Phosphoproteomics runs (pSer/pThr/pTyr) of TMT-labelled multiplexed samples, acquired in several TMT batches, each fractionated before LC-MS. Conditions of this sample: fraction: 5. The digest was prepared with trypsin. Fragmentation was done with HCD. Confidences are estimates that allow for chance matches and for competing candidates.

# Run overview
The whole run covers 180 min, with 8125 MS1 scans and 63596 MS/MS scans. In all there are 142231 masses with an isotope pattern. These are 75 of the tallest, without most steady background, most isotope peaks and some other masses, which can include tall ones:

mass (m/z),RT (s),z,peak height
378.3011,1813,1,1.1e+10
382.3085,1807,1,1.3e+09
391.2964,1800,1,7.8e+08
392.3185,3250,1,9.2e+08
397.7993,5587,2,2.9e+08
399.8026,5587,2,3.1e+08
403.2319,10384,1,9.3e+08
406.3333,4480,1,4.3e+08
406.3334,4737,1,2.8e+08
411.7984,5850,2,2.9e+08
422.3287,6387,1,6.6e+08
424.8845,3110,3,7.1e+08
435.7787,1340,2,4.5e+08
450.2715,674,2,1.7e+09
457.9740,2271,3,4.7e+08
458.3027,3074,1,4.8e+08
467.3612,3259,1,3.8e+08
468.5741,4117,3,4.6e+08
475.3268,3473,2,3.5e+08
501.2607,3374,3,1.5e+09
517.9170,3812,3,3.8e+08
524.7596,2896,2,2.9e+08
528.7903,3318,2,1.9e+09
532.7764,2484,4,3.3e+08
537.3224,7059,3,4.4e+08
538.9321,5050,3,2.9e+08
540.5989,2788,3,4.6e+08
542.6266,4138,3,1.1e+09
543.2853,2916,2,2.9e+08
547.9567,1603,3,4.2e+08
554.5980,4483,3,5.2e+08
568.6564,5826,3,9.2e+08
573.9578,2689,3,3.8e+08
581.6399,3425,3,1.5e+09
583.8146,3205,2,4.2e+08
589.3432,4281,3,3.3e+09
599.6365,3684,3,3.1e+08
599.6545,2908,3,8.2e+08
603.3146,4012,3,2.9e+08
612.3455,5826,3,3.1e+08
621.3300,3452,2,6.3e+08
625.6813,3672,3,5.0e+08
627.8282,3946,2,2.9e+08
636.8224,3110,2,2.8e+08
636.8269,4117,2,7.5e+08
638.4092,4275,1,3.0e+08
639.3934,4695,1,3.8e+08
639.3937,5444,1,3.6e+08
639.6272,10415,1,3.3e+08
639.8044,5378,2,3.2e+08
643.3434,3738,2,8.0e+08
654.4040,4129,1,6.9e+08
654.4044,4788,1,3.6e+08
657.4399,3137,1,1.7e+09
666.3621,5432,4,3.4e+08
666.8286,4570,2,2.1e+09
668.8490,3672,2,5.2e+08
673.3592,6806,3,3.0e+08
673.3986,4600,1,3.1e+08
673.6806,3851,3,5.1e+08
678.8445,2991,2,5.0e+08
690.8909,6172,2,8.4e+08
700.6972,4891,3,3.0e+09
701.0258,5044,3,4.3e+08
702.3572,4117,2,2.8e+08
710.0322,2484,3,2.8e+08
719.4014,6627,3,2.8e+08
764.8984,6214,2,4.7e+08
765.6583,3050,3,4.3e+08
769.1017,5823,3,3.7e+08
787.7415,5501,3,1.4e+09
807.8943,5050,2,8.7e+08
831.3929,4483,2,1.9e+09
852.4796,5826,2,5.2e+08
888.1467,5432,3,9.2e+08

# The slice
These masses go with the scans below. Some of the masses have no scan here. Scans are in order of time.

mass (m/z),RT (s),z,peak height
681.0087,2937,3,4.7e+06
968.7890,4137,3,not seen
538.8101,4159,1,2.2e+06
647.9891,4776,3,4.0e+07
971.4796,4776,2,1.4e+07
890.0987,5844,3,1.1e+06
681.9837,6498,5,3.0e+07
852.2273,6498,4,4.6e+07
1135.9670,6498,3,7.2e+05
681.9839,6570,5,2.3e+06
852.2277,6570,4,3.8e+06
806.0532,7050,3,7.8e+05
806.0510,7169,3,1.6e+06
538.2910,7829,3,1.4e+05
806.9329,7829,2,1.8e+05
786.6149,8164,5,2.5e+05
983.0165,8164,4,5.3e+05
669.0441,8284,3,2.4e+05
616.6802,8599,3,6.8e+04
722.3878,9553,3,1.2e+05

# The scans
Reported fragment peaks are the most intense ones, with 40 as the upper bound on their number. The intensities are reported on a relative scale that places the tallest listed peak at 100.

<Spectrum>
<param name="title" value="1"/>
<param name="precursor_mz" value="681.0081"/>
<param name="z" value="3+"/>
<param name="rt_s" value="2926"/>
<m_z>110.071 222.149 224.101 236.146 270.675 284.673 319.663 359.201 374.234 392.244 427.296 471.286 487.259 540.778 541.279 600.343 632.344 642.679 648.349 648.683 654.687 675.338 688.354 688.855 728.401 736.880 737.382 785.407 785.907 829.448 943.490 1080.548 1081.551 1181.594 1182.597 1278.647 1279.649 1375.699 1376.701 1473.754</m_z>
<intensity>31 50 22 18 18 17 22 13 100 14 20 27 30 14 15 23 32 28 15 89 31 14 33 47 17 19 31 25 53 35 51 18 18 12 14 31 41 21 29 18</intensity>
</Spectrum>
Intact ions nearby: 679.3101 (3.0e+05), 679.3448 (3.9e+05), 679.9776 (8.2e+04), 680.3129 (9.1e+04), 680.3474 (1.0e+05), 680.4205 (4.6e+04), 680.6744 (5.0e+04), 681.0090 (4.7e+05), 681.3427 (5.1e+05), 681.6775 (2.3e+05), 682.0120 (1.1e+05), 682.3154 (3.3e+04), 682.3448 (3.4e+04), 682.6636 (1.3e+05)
Peptide call: (+304.21)-S(+79.97)PPPPTHNTQLGAPSR 0.98
Peak assignments:
y3: 359.201
y5: 487.259
y6: 600.343
y7: 728.401
y8: 829.448
y9: 943.490
y10: 1080.548
y10^2: 540.778
y11: 1181.594
y12: 1278.647
y13: 1375.699
y13^2: 688.354
y14^2: 736.880
y15^2: 785.407
b2-H3PO4: 471.286
precursor-H3PO4^3: 648.349
precursor-NH3^3: 675.338
immonium H: 110.071
y10^2 isotope: 541.279
y13^2 isotope: 688.855
y14^2 isotope: 737.382
y10 isotope: 1081.551
y11 isotope: 1182.597
y12 isotope: 1279.649
y13 isotope: 1376.701

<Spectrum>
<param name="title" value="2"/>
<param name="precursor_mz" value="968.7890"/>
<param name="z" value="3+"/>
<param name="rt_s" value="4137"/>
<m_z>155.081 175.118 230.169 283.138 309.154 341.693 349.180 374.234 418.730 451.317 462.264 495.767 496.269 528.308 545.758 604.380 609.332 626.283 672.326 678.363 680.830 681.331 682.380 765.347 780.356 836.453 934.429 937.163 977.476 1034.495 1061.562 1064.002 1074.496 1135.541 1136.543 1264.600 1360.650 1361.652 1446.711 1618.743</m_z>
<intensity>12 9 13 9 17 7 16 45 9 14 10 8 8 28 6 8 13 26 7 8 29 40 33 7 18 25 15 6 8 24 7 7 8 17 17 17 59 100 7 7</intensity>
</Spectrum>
Peptide call: (+304.21)-S(+79.97)PGPGPGPGAGAGAEPGATGGSSHFISSR 0.90
Peak assignments:
y1: 175.118
y3: 349.180
y4: 462.264
y5: 609.332
y9: 977.476
y10: 1034.495
y11: 1135.541
y14: 1360.650
y14^2: 680.830
b3: 626.283
b5: 780.356
b7: 934.429
b3-H3PO4: 528.308
b5-H3PO4: 682.380
b7-H3PO4: 836.453
b10-H3PO4: 1061.562
b15-H3PO4: 1446.711
int. PG: 155.081
int. GPGA: 283.138
int. PGPG: 309.154
y14^2 isotope: 681.331
y11 isotope: 1136.543

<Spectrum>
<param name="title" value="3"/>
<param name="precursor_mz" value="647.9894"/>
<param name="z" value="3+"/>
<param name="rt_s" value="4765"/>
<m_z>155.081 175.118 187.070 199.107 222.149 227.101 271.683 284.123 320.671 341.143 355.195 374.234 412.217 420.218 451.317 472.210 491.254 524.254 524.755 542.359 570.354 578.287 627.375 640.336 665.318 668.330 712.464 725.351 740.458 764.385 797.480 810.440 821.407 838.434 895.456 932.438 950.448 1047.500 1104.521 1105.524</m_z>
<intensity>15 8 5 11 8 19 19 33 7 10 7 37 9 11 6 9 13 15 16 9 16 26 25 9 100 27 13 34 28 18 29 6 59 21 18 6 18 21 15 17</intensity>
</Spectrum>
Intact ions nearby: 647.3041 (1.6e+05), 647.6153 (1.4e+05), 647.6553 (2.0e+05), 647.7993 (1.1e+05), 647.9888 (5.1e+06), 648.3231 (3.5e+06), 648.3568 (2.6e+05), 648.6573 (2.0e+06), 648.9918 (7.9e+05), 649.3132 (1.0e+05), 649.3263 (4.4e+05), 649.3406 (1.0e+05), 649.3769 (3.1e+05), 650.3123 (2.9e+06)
Peptide call: (+304.21)-S(+79.97)PVGLGPEGVSSASSAR 0.99
Peak assignments:
y1: 175.118
y4: 420.218
y5: 491.254
y6: 578.287
y7: 665.318
y8: 764.385
y9: 821.407
y10: 950.448
y11: 1047.500
y11^2: 524.254
y12: 1104.521
b1: 472.210
b3: 668.330
b4: 725.351
b5: 838.434
b6: 895.456
y10-H2O: 932.438
b3-H3PO4: 570.354
b4-H3PO4: 627.375
b5-H3PO4: 740.458
b6-H3PO4: 797.480
a3: 640.336
a5: 810.440
int. GP: 155.081
int. EG: 187.070
int. PE-CO: 199.107
int. PE: 227.101
int. GPE: 284.123
int. GPEG: 341.143
y11^2 isotope: 524.755
y12 isotope: 1105.524

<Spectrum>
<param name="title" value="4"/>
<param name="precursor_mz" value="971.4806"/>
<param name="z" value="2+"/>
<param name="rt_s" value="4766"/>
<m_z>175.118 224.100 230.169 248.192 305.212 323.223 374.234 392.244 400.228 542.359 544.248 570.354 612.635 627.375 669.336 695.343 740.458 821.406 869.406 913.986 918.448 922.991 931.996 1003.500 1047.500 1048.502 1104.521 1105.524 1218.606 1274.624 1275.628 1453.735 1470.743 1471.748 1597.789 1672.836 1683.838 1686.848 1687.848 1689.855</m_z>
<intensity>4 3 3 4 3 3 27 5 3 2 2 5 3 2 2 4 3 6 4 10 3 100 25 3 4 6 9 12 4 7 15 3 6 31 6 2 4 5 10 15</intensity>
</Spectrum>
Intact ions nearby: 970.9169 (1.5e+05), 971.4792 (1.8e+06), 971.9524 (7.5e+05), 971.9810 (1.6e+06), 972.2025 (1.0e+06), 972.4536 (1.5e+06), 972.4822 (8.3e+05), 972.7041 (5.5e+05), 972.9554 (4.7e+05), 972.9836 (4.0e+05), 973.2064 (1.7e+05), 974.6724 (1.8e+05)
The same neutral mass as scan 3, in a different charge state and at about the same time. Recurring here: scan 3's y1, y9, y11 and y12.
Peptide call: (+304.21)-S(+79.97)PVGLGPEGVSSASSAR 0.90
Peak assignments:
y1: 175.118
y9: 821.406
y11: 1047.500
y12: 1104.521
y14: 1274.624
y16: 1470.743
y12-NH3^2: 544.248
b3-H3PO4: 570.354
b4-H3PO4: 627.375
b5-H3PO4: 740.458
intact tag: 305.212
y11 isotope: 1048.502
y12 isotope: 1105.524

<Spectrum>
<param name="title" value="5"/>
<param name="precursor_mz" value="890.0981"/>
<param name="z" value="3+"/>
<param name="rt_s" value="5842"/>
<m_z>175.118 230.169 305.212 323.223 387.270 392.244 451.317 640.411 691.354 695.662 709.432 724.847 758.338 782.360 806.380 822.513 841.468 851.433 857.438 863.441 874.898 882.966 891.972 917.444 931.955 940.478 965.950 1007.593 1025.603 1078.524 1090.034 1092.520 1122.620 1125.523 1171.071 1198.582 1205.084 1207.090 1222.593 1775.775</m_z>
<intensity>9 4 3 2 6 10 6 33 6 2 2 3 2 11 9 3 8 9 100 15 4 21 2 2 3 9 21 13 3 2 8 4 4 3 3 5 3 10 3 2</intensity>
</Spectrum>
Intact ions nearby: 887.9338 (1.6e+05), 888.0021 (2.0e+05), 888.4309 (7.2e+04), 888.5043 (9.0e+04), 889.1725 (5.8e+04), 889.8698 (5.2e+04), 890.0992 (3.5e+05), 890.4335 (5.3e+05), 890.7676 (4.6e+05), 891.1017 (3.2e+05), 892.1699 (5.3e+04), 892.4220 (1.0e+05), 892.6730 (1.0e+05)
Peptide call: (+304.21)-SPSDDGSGGIRDDGQLS(+79.97)PGVLVR 0.90
Peak assignments:
y1: 175.118
y3: 387.270
y6: 640.411
y18^2: 931.955
b1: 392.244
b4: 691.354
b5: 806.380
b12^2: 724.847
b13^2: 782.360
b15^2: 874.898
y7-H3PO4: 709.432
y8-H3PO4: 822.513
y10-H3PO4: 1007.593
y11-H3PO4: 1122.620
y18-H3PO4^2: 882.966
y19-H3PO4^2: 940.478
y22-H3PO4^2: 1090.034
b17-H3PO4^2: 965.950
b20-H3PO4^2: 1092.520
precursor-H3PO4^3: 857.438
intact tag: 305.212

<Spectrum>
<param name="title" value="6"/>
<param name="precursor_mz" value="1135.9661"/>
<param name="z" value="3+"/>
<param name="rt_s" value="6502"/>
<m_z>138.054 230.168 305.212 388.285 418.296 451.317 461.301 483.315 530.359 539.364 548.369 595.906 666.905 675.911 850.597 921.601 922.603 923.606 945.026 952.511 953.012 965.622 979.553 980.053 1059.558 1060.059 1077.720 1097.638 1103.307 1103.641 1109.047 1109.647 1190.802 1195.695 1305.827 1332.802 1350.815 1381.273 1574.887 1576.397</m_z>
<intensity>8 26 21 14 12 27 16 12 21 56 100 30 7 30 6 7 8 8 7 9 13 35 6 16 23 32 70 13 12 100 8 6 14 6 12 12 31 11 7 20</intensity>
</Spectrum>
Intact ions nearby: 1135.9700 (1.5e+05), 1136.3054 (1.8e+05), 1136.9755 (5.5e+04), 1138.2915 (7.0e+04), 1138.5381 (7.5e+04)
Peptide call: (+304.21)-LK(+304.21)N(+0.98)GLS(+79.97)QPSEEEVDIPK(+304.21)PK(+304.21) 0.85
Peak assignments:
y1: 451.317
y2: 548.369
y4: 1077.720
y4^2: 539.364
y5: 1190.802
y5^2: 595.906
y6: 1305.827
b1: 418.296
b2: 850.597
b3: 965.622
b3^2: 483.315
y2-H2O: 530.359
y12-H2O^2: 979.553
b7-H3PO4: 1332.802
b7-H3PO4^2: 666.905
b12-H3PO4^2: 952.511
b14-H3PO4^2: 1059.558
precursor-H3PO4^3: 1103.307
intact tag: 305.212
b12-H3PO4^2 isotope: 953.012
b14-H3PO4^2 isotope: 1060.059

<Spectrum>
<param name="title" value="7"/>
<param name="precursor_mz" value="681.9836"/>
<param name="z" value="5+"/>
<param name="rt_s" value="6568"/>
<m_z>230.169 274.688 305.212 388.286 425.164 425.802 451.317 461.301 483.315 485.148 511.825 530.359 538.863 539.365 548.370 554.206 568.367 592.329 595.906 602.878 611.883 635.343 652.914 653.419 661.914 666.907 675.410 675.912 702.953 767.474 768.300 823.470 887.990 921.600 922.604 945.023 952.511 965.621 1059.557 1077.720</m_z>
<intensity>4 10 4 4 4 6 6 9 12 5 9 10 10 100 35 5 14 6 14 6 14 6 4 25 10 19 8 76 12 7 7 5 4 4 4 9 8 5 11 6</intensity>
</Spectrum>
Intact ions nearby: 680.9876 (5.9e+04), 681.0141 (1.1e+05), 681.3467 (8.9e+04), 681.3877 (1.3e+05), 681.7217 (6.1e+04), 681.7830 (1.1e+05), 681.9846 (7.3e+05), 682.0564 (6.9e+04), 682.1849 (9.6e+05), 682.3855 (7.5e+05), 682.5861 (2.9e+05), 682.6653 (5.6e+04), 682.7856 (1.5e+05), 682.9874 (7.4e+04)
The same neutral mass as scan 6, in a different charge state. A modification may sit on another residue here, which would move the fragments between the two sites. The peaks in common include that scan's b3, b3^2, y1, y2, y4, y4^2 and y5^2.
Peptide call: (+304.21)-LK(+304.21)N(+0.98)GLSQPS(+79.97)EEEVDIPK(+304.21)PK(+304.21) 0.90
Peak assignments:
y1: 451.317
y2: 548.370
y2^2: 274.688
y4: 1077.720
y4^2: 539.365
y5^2: 595.906
y6^2: 653.419
y7^2: 702.953
y8^2: 767.474
b2^2: 425.802
b3: 965.621
b3^2: 483.315
b4^2: 511.825
b5^2: 568.367
b6^2: 611.883
b7^2: 675.912
y2-H2O: 530.359
b6-H2O^2: 602.878
b7-H2O^2: 666.907
b10-H3PO4^2: 823.470
b11-H3PO4^2: 887.990
b12-H3PO4^2: 952.511
b14-H3PO4^2: 1059.557
intact tag: 305.212

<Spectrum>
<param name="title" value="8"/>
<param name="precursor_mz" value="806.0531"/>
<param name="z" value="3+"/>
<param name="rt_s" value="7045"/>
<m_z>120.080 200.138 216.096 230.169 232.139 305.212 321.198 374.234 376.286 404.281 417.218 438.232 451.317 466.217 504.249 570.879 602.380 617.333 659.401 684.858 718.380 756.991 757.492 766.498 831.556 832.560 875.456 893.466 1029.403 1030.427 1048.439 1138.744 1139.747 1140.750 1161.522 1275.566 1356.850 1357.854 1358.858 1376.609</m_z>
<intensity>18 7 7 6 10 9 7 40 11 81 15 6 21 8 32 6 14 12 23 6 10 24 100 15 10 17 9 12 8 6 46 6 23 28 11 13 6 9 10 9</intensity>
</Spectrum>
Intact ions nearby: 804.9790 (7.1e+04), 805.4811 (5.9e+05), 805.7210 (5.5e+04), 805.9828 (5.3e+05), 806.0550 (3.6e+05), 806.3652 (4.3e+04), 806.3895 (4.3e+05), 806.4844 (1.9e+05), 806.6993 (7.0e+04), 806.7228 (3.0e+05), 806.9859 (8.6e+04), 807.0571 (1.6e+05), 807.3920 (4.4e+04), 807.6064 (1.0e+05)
Peptide call: (+304.21)-VPTGM(+15.99)SFTNIY(+79.97)STLSGQGR 0.99
Peak assignments:
y2: 232.139
y4: 417.218
y5: 504.249
y6: 617.333
y7: 718.380
y9: 1048.439
y10: 1161.522
y11: 1275.566
y12: 1376.609
b1: 404.281
b3: 602.380
b4: 659.401
b6: 893.466
y9-H2O: 1030.427
b6-H2O: 875.456
a1: 376.286
int. TN: 216.096
immonium F: 120.080
intact tag: 305.212

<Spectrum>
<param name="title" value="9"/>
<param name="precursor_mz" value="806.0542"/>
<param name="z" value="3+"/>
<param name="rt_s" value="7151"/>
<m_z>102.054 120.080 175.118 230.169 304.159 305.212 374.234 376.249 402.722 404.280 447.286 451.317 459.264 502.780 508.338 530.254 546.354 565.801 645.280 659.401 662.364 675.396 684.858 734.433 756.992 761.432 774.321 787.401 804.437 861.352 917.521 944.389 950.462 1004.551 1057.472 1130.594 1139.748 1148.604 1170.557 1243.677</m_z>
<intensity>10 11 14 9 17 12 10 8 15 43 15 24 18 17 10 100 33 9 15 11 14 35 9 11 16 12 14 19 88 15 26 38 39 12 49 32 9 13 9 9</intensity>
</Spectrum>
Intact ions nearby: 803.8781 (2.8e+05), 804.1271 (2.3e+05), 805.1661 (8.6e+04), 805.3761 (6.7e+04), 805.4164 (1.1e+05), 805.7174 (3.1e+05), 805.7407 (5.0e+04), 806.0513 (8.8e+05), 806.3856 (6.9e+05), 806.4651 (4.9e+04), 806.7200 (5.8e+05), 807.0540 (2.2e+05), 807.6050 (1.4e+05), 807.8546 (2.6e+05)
Peptide call: (+304.21)-VPTGM(+15.99)SFTNIYSTLS(+79.97)GQGR 0.45 or (+304.21)-VPTGM(+15.99)SFTNIYS(+79.97)TLSGQGR 0.25 or (+304.21)-VPTGM(+15.99)SFTNIYST(+79.97)LSGQGR 0.15
Peak assignments, taking the likeliest candidate:
y1: 175.118
b1: 404.280
b4: 659.401
y8-H3PO4: 787.401
y9-H3PO4: 950.462
immonium F: 120.080
intact tag: 305.212

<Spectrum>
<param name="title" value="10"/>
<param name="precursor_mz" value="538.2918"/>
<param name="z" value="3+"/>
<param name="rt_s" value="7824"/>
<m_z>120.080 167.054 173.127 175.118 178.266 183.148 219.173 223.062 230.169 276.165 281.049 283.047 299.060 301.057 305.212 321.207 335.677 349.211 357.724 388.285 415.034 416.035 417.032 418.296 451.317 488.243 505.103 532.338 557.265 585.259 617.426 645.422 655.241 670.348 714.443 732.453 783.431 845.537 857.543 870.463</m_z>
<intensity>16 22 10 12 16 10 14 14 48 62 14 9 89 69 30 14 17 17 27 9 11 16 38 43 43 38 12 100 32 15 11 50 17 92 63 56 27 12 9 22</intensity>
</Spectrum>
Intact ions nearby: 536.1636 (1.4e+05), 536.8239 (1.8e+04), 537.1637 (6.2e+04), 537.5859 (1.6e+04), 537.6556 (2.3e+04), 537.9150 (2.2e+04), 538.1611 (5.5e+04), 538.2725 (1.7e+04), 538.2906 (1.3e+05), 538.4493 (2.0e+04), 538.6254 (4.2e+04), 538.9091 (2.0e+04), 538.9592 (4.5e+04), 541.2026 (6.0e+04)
Peptide call: (+304.21)-INLSILS(+79.97)PDTR 0.99
Peak assignments:
y1: 175.118
y2: 276.165
y4: 488.243
y5: 655.241
b1: 418.296
b2: 532.338
b3: 645.422
b4: 732.453
b5: 845.537
y5-H3PO4: 557.265
y6-H3PO4: 670.348
y6-H3PO4^2: 335.677
y7-H3PO4: 783.431
y8-H3PO4: 870.463
b4-H2O: 714.443
a3: 617.426
intact tag: 305.212

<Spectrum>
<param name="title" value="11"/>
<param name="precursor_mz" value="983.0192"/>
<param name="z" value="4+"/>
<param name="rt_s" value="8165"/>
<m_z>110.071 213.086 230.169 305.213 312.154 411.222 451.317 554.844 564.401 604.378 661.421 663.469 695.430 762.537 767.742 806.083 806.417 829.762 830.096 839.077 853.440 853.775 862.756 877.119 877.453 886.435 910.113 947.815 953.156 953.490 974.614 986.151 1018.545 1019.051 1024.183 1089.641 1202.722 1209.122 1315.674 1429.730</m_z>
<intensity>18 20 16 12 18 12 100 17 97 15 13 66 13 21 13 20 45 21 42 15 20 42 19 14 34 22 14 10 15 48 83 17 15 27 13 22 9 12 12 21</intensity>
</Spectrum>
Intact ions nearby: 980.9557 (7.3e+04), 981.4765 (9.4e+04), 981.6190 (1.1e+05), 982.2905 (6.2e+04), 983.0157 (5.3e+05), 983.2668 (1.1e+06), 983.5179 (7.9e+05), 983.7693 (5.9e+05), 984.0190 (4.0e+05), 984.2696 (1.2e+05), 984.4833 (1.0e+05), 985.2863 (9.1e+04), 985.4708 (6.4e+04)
Peptide call: (+304.21)-IK(+304.21)EEVLS(+79.97)ESETEAHQDAAALDPDVVIK(+304.21) 0.75 or (+304.21)-IK(+304.21)EEVLSES(+79.97)ETEAHQDAAALDPDVVIK(+304.21) 0.10
Peak assignments, taking the likeliest candidate:
y1: 451.317
y2: 564.401
y3: 663.469
y4: 762.537
y6: 974.614
y7: 1089.641
y8: 1202.722
b4^2: 554.844
b5^2: 604.378
b7-H3PO4^2: 695.430
b13-H3PO4^2: 1018.545
int. DP: 213.086
int. PDV: 312.154
int. PDVV: 411.222
immonium H: 110.071
intact tag: 305.213
b13-H3PO4^2 isotope: 1019.051

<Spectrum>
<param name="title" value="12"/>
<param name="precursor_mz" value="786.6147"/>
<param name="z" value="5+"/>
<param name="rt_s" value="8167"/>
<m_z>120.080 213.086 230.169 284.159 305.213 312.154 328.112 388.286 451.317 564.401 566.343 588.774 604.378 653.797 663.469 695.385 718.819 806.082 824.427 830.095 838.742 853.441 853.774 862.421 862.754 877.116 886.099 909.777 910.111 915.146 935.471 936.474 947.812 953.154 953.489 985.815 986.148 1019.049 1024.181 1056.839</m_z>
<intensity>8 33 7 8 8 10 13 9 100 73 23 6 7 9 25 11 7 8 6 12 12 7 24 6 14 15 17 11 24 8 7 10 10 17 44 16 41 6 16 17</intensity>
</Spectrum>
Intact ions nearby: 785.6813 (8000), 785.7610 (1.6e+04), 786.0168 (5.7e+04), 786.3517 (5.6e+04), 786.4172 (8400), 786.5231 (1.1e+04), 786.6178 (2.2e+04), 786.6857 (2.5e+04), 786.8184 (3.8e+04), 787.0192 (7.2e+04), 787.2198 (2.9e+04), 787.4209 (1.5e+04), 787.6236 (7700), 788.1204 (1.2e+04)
Peptide call: (+304.21)-IK(+304.21)EEVLS(+79.97)ESETEAHQDAAALDPDVVIK(+304.21) 0.30 or (+304.21)-IK(+304.21)EEVLSES(+79.97)ETEAHQDAAALDPDVVIK(+304.21) 0.25 or (+304.21)-IK(+304.21)EEVLSESET(+79.97)EAHQDAAALDPDVVIK(+304.21) 0.10
Peak assignments, taking the likeliest candidate:
y1: 451.317
y2: 564.401
y3: 663.469
b5^2: 604.378
b16^3: 838.742
b17^3: 862.421
b18^3: 886.099
b19^3: 909.777
b21^3: 985.815
int. PDV: 312.154
int. DPD: 328.112
intact tag: 305.213
b17^3 isotope: 862.754
b19^3 isotope: 910.111
b21^3 isotope: 986.148

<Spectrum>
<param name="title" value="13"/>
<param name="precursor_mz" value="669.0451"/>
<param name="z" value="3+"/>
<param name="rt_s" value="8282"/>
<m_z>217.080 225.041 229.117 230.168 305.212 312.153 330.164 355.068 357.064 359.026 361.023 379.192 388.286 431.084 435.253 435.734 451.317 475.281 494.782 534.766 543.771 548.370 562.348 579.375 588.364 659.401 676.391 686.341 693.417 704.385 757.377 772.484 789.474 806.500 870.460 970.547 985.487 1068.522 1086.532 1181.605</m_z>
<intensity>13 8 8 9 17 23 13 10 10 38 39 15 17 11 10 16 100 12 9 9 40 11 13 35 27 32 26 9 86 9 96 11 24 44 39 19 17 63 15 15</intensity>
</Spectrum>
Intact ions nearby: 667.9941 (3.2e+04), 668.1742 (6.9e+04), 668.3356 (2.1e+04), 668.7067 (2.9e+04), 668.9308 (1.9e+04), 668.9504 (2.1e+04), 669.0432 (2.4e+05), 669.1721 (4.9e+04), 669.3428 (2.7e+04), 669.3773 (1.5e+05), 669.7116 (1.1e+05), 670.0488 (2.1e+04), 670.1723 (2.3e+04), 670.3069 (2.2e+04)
Peptide call: (+304.21)-TS(+79.97)IAIDTIINQK(+304.21) 0.75 or (+304.21)-T(+79.97)SIAIDTIINQK(+304.21) 0.25
Peak assignments, taking the likeliest candidate:
y1: 451.317
y2: 579.375
y3: 693.417
y4: 806.500
b3: 686.341
b4: 757.377
b5: 870.460
b6: 985.487
b7: 1086.532
y2-NH3: 562.348
y3-NH3: 676.391
y4-NH3: 789.474
b2-H3PO4: 475.281
b3-H3PO4: 588.364
b4-H3PO4: 659.401
b5-H3PO4: 772.484
b7-H2O: 1068.522
b8-H2O: 1181.605
int. DT: 217.080
int. ID: 229.117
int. IDT-H2O: 312.153
int. IDT: 330.164
intact tag: 305.212

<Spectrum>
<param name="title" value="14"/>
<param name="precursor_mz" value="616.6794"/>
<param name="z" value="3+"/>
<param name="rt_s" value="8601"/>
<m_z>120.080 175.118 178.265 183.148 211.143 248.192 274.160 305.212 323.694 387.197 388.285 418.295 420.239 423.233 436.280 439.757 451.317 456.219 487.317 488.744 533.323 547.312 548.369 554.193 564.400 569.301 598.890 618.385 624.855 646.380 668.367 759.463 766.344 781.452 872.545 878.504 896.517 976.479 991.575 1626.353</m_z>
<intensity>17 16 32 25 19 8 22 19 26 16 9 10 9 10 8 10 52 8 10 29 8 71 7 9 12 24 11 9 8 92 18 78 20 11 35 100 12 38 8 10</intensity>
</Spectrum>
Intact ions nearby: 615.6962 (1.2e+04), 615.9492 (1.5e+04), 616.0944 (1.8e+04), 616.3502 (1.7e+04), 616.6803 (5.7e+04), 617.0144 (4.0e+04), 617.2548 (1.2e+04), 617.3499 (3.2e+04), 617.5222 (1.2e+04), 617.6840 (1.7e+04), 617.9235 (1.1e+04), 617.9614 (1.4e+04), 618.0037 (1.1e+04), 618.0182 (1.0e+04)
Peptide call: (+304.21)-NQVIIPLVLS(+79.97)PDR 0.99
Peak assignments:
y1: 175.118
y3: 387.197
y4: 554.193
y6: 766.344
y8: 976.479
y8^2: 488.744
b2: 547.312
b3: 646.380
b4: 759.463
b5: 872.545
y4-H3PO4: 456.219
y5-H3PO4: 569.301
y6-H3PO4: 668.367
y7-H3PO4: 781.452
y8-H3PO4: 878.504
y8-H3PO4^2: 439.757
a3: 618.385
int. IP-CO: 183.148
int. IP: 211.143
intact tag: 305.212

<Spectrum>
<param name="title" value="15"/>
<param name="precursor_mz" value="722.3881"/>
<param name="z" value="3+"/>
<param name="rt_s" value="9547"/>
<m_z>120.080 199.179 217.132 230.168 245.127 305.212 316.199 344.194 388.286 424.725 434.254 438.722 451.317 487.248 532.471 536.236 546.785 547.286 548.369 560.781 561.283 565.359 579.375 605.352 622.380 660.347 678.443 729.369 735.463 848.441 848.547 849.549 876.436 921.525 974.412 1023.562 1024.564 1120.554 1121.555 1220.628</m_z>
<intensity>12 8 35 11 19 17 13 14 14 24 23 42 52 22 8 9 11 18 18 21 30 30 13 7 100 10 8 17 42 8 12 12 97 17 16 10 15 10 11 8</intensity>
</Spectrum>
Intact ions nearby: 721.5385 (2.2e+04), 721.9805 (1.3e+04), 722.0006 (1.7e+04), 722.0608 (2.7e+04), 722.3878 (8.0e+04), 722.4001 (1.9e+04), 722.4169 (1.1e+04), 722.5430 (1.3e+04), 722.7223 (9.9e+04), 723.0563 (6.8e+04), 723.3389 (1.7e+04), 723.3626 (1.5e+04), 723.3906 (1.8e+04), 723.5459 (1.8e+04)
Peptide call: (+304.21)-EPES(+79.97)FPFVILGNK(+304.21) 0.99
Peak assignments:
y1: 451.317
y2: 565.359
y3: 622.380
y4: 735.463
y5: 848.547
b1: 434.254
b3: 660.347
b5: 974.412
y3-NH3: 605.352
b4-H3PO4: 729.369
b5-H3PO4: 876.436
b7-H3PO4: 1120.554
int. FP-CO: 217.132
int. FP: 245.127
int. PFV: 344.194
immonium F: 120.080
intact tag: 305.212
y5 isotope: 849.549
b7-H3PO4 isotope: 1121.555

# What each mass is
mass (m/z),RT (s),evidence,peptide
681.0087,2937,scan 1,(+304.21)-S(+79.97)PPPPTHNTQLGAPSR
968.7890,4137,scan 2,(+304.21)-S(+79.97)PGPGPGPGAGAGAEPGATGGSSHFISSR
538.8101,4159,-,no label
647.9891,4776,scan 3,(+304.21)-S(+79.97)PVGLGPEGVSSASSAR
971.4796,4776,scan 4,(+304.21)-S(+79.97)PVGLGPEGVSSASSAR
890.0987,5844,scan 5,(+304.21)-SPSDDGSGGIRDDGQLS(+79.97)PGVLVR
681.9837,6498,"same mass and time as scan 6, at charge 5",(+304.21)-LK(+304.21)N(+0.98)GLS(+79.97)QPSEEEVDIPK(+304.21)PK(+304.21)
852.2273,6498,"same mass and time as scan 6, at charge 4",(+304.21)-LK(+304.21)N(+0.98)GLS(+79.97)QPSEEEVDIPK(+304.21)PK(+304.21)
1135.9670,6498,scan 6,(+304.21)-LK(+304.21)N(+0.98)GLS(+79.97)QPSEEEVDIPK(+304.21)PK(+304.21)
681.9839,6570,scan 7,(+304.21)-LK(+304.21)N(+0.98)GLSQPS(+79.97)EEEVDIPK(+304.21)PK(+304.21)
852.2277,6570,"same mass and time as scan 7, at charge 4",(+304.21)-LK(+304.21)N(+0.98)GLSQPS(+79.97)EEEVDIPK(+304.21)PK(+304.21)
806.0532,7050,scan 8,(+304.21)-VPTGM(+15.99)SFTNIY(+79.97)STLSGQGR
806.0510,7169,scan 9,(+304.21)-VPTGM(+15.99)SFTNIYSTLS(+79.97)GQGR (site uncertain)
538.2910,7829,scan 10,(+304.21)-INLSILS(+79.97)PDTR
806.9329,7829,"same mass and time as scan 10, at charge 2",(+304.21)-INLSILS(+79.97)PDTR
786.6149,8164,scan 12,(+304.21)-IK(+304.21)EEVLS(+79.97)ESETEAHQDAAALDPDVVIK(+304.21) (only a guess)
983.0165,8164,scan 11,(+304.21)-IK(+304.21)EEVLS(+79.97)ESETEAHQDAAALDPDVVIK(+304.21) (uncertain)
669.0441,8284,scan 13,(+304.21)-TS(+79.97)IAIDTIINQK(+304.21) (site uncertain)
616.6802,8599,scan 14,(+304.21)-NQVIIPLVLS(+79.97)PDR
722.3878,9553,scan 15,(+304.21)-EPES(+79.97)FPFVILGNK(+304.21)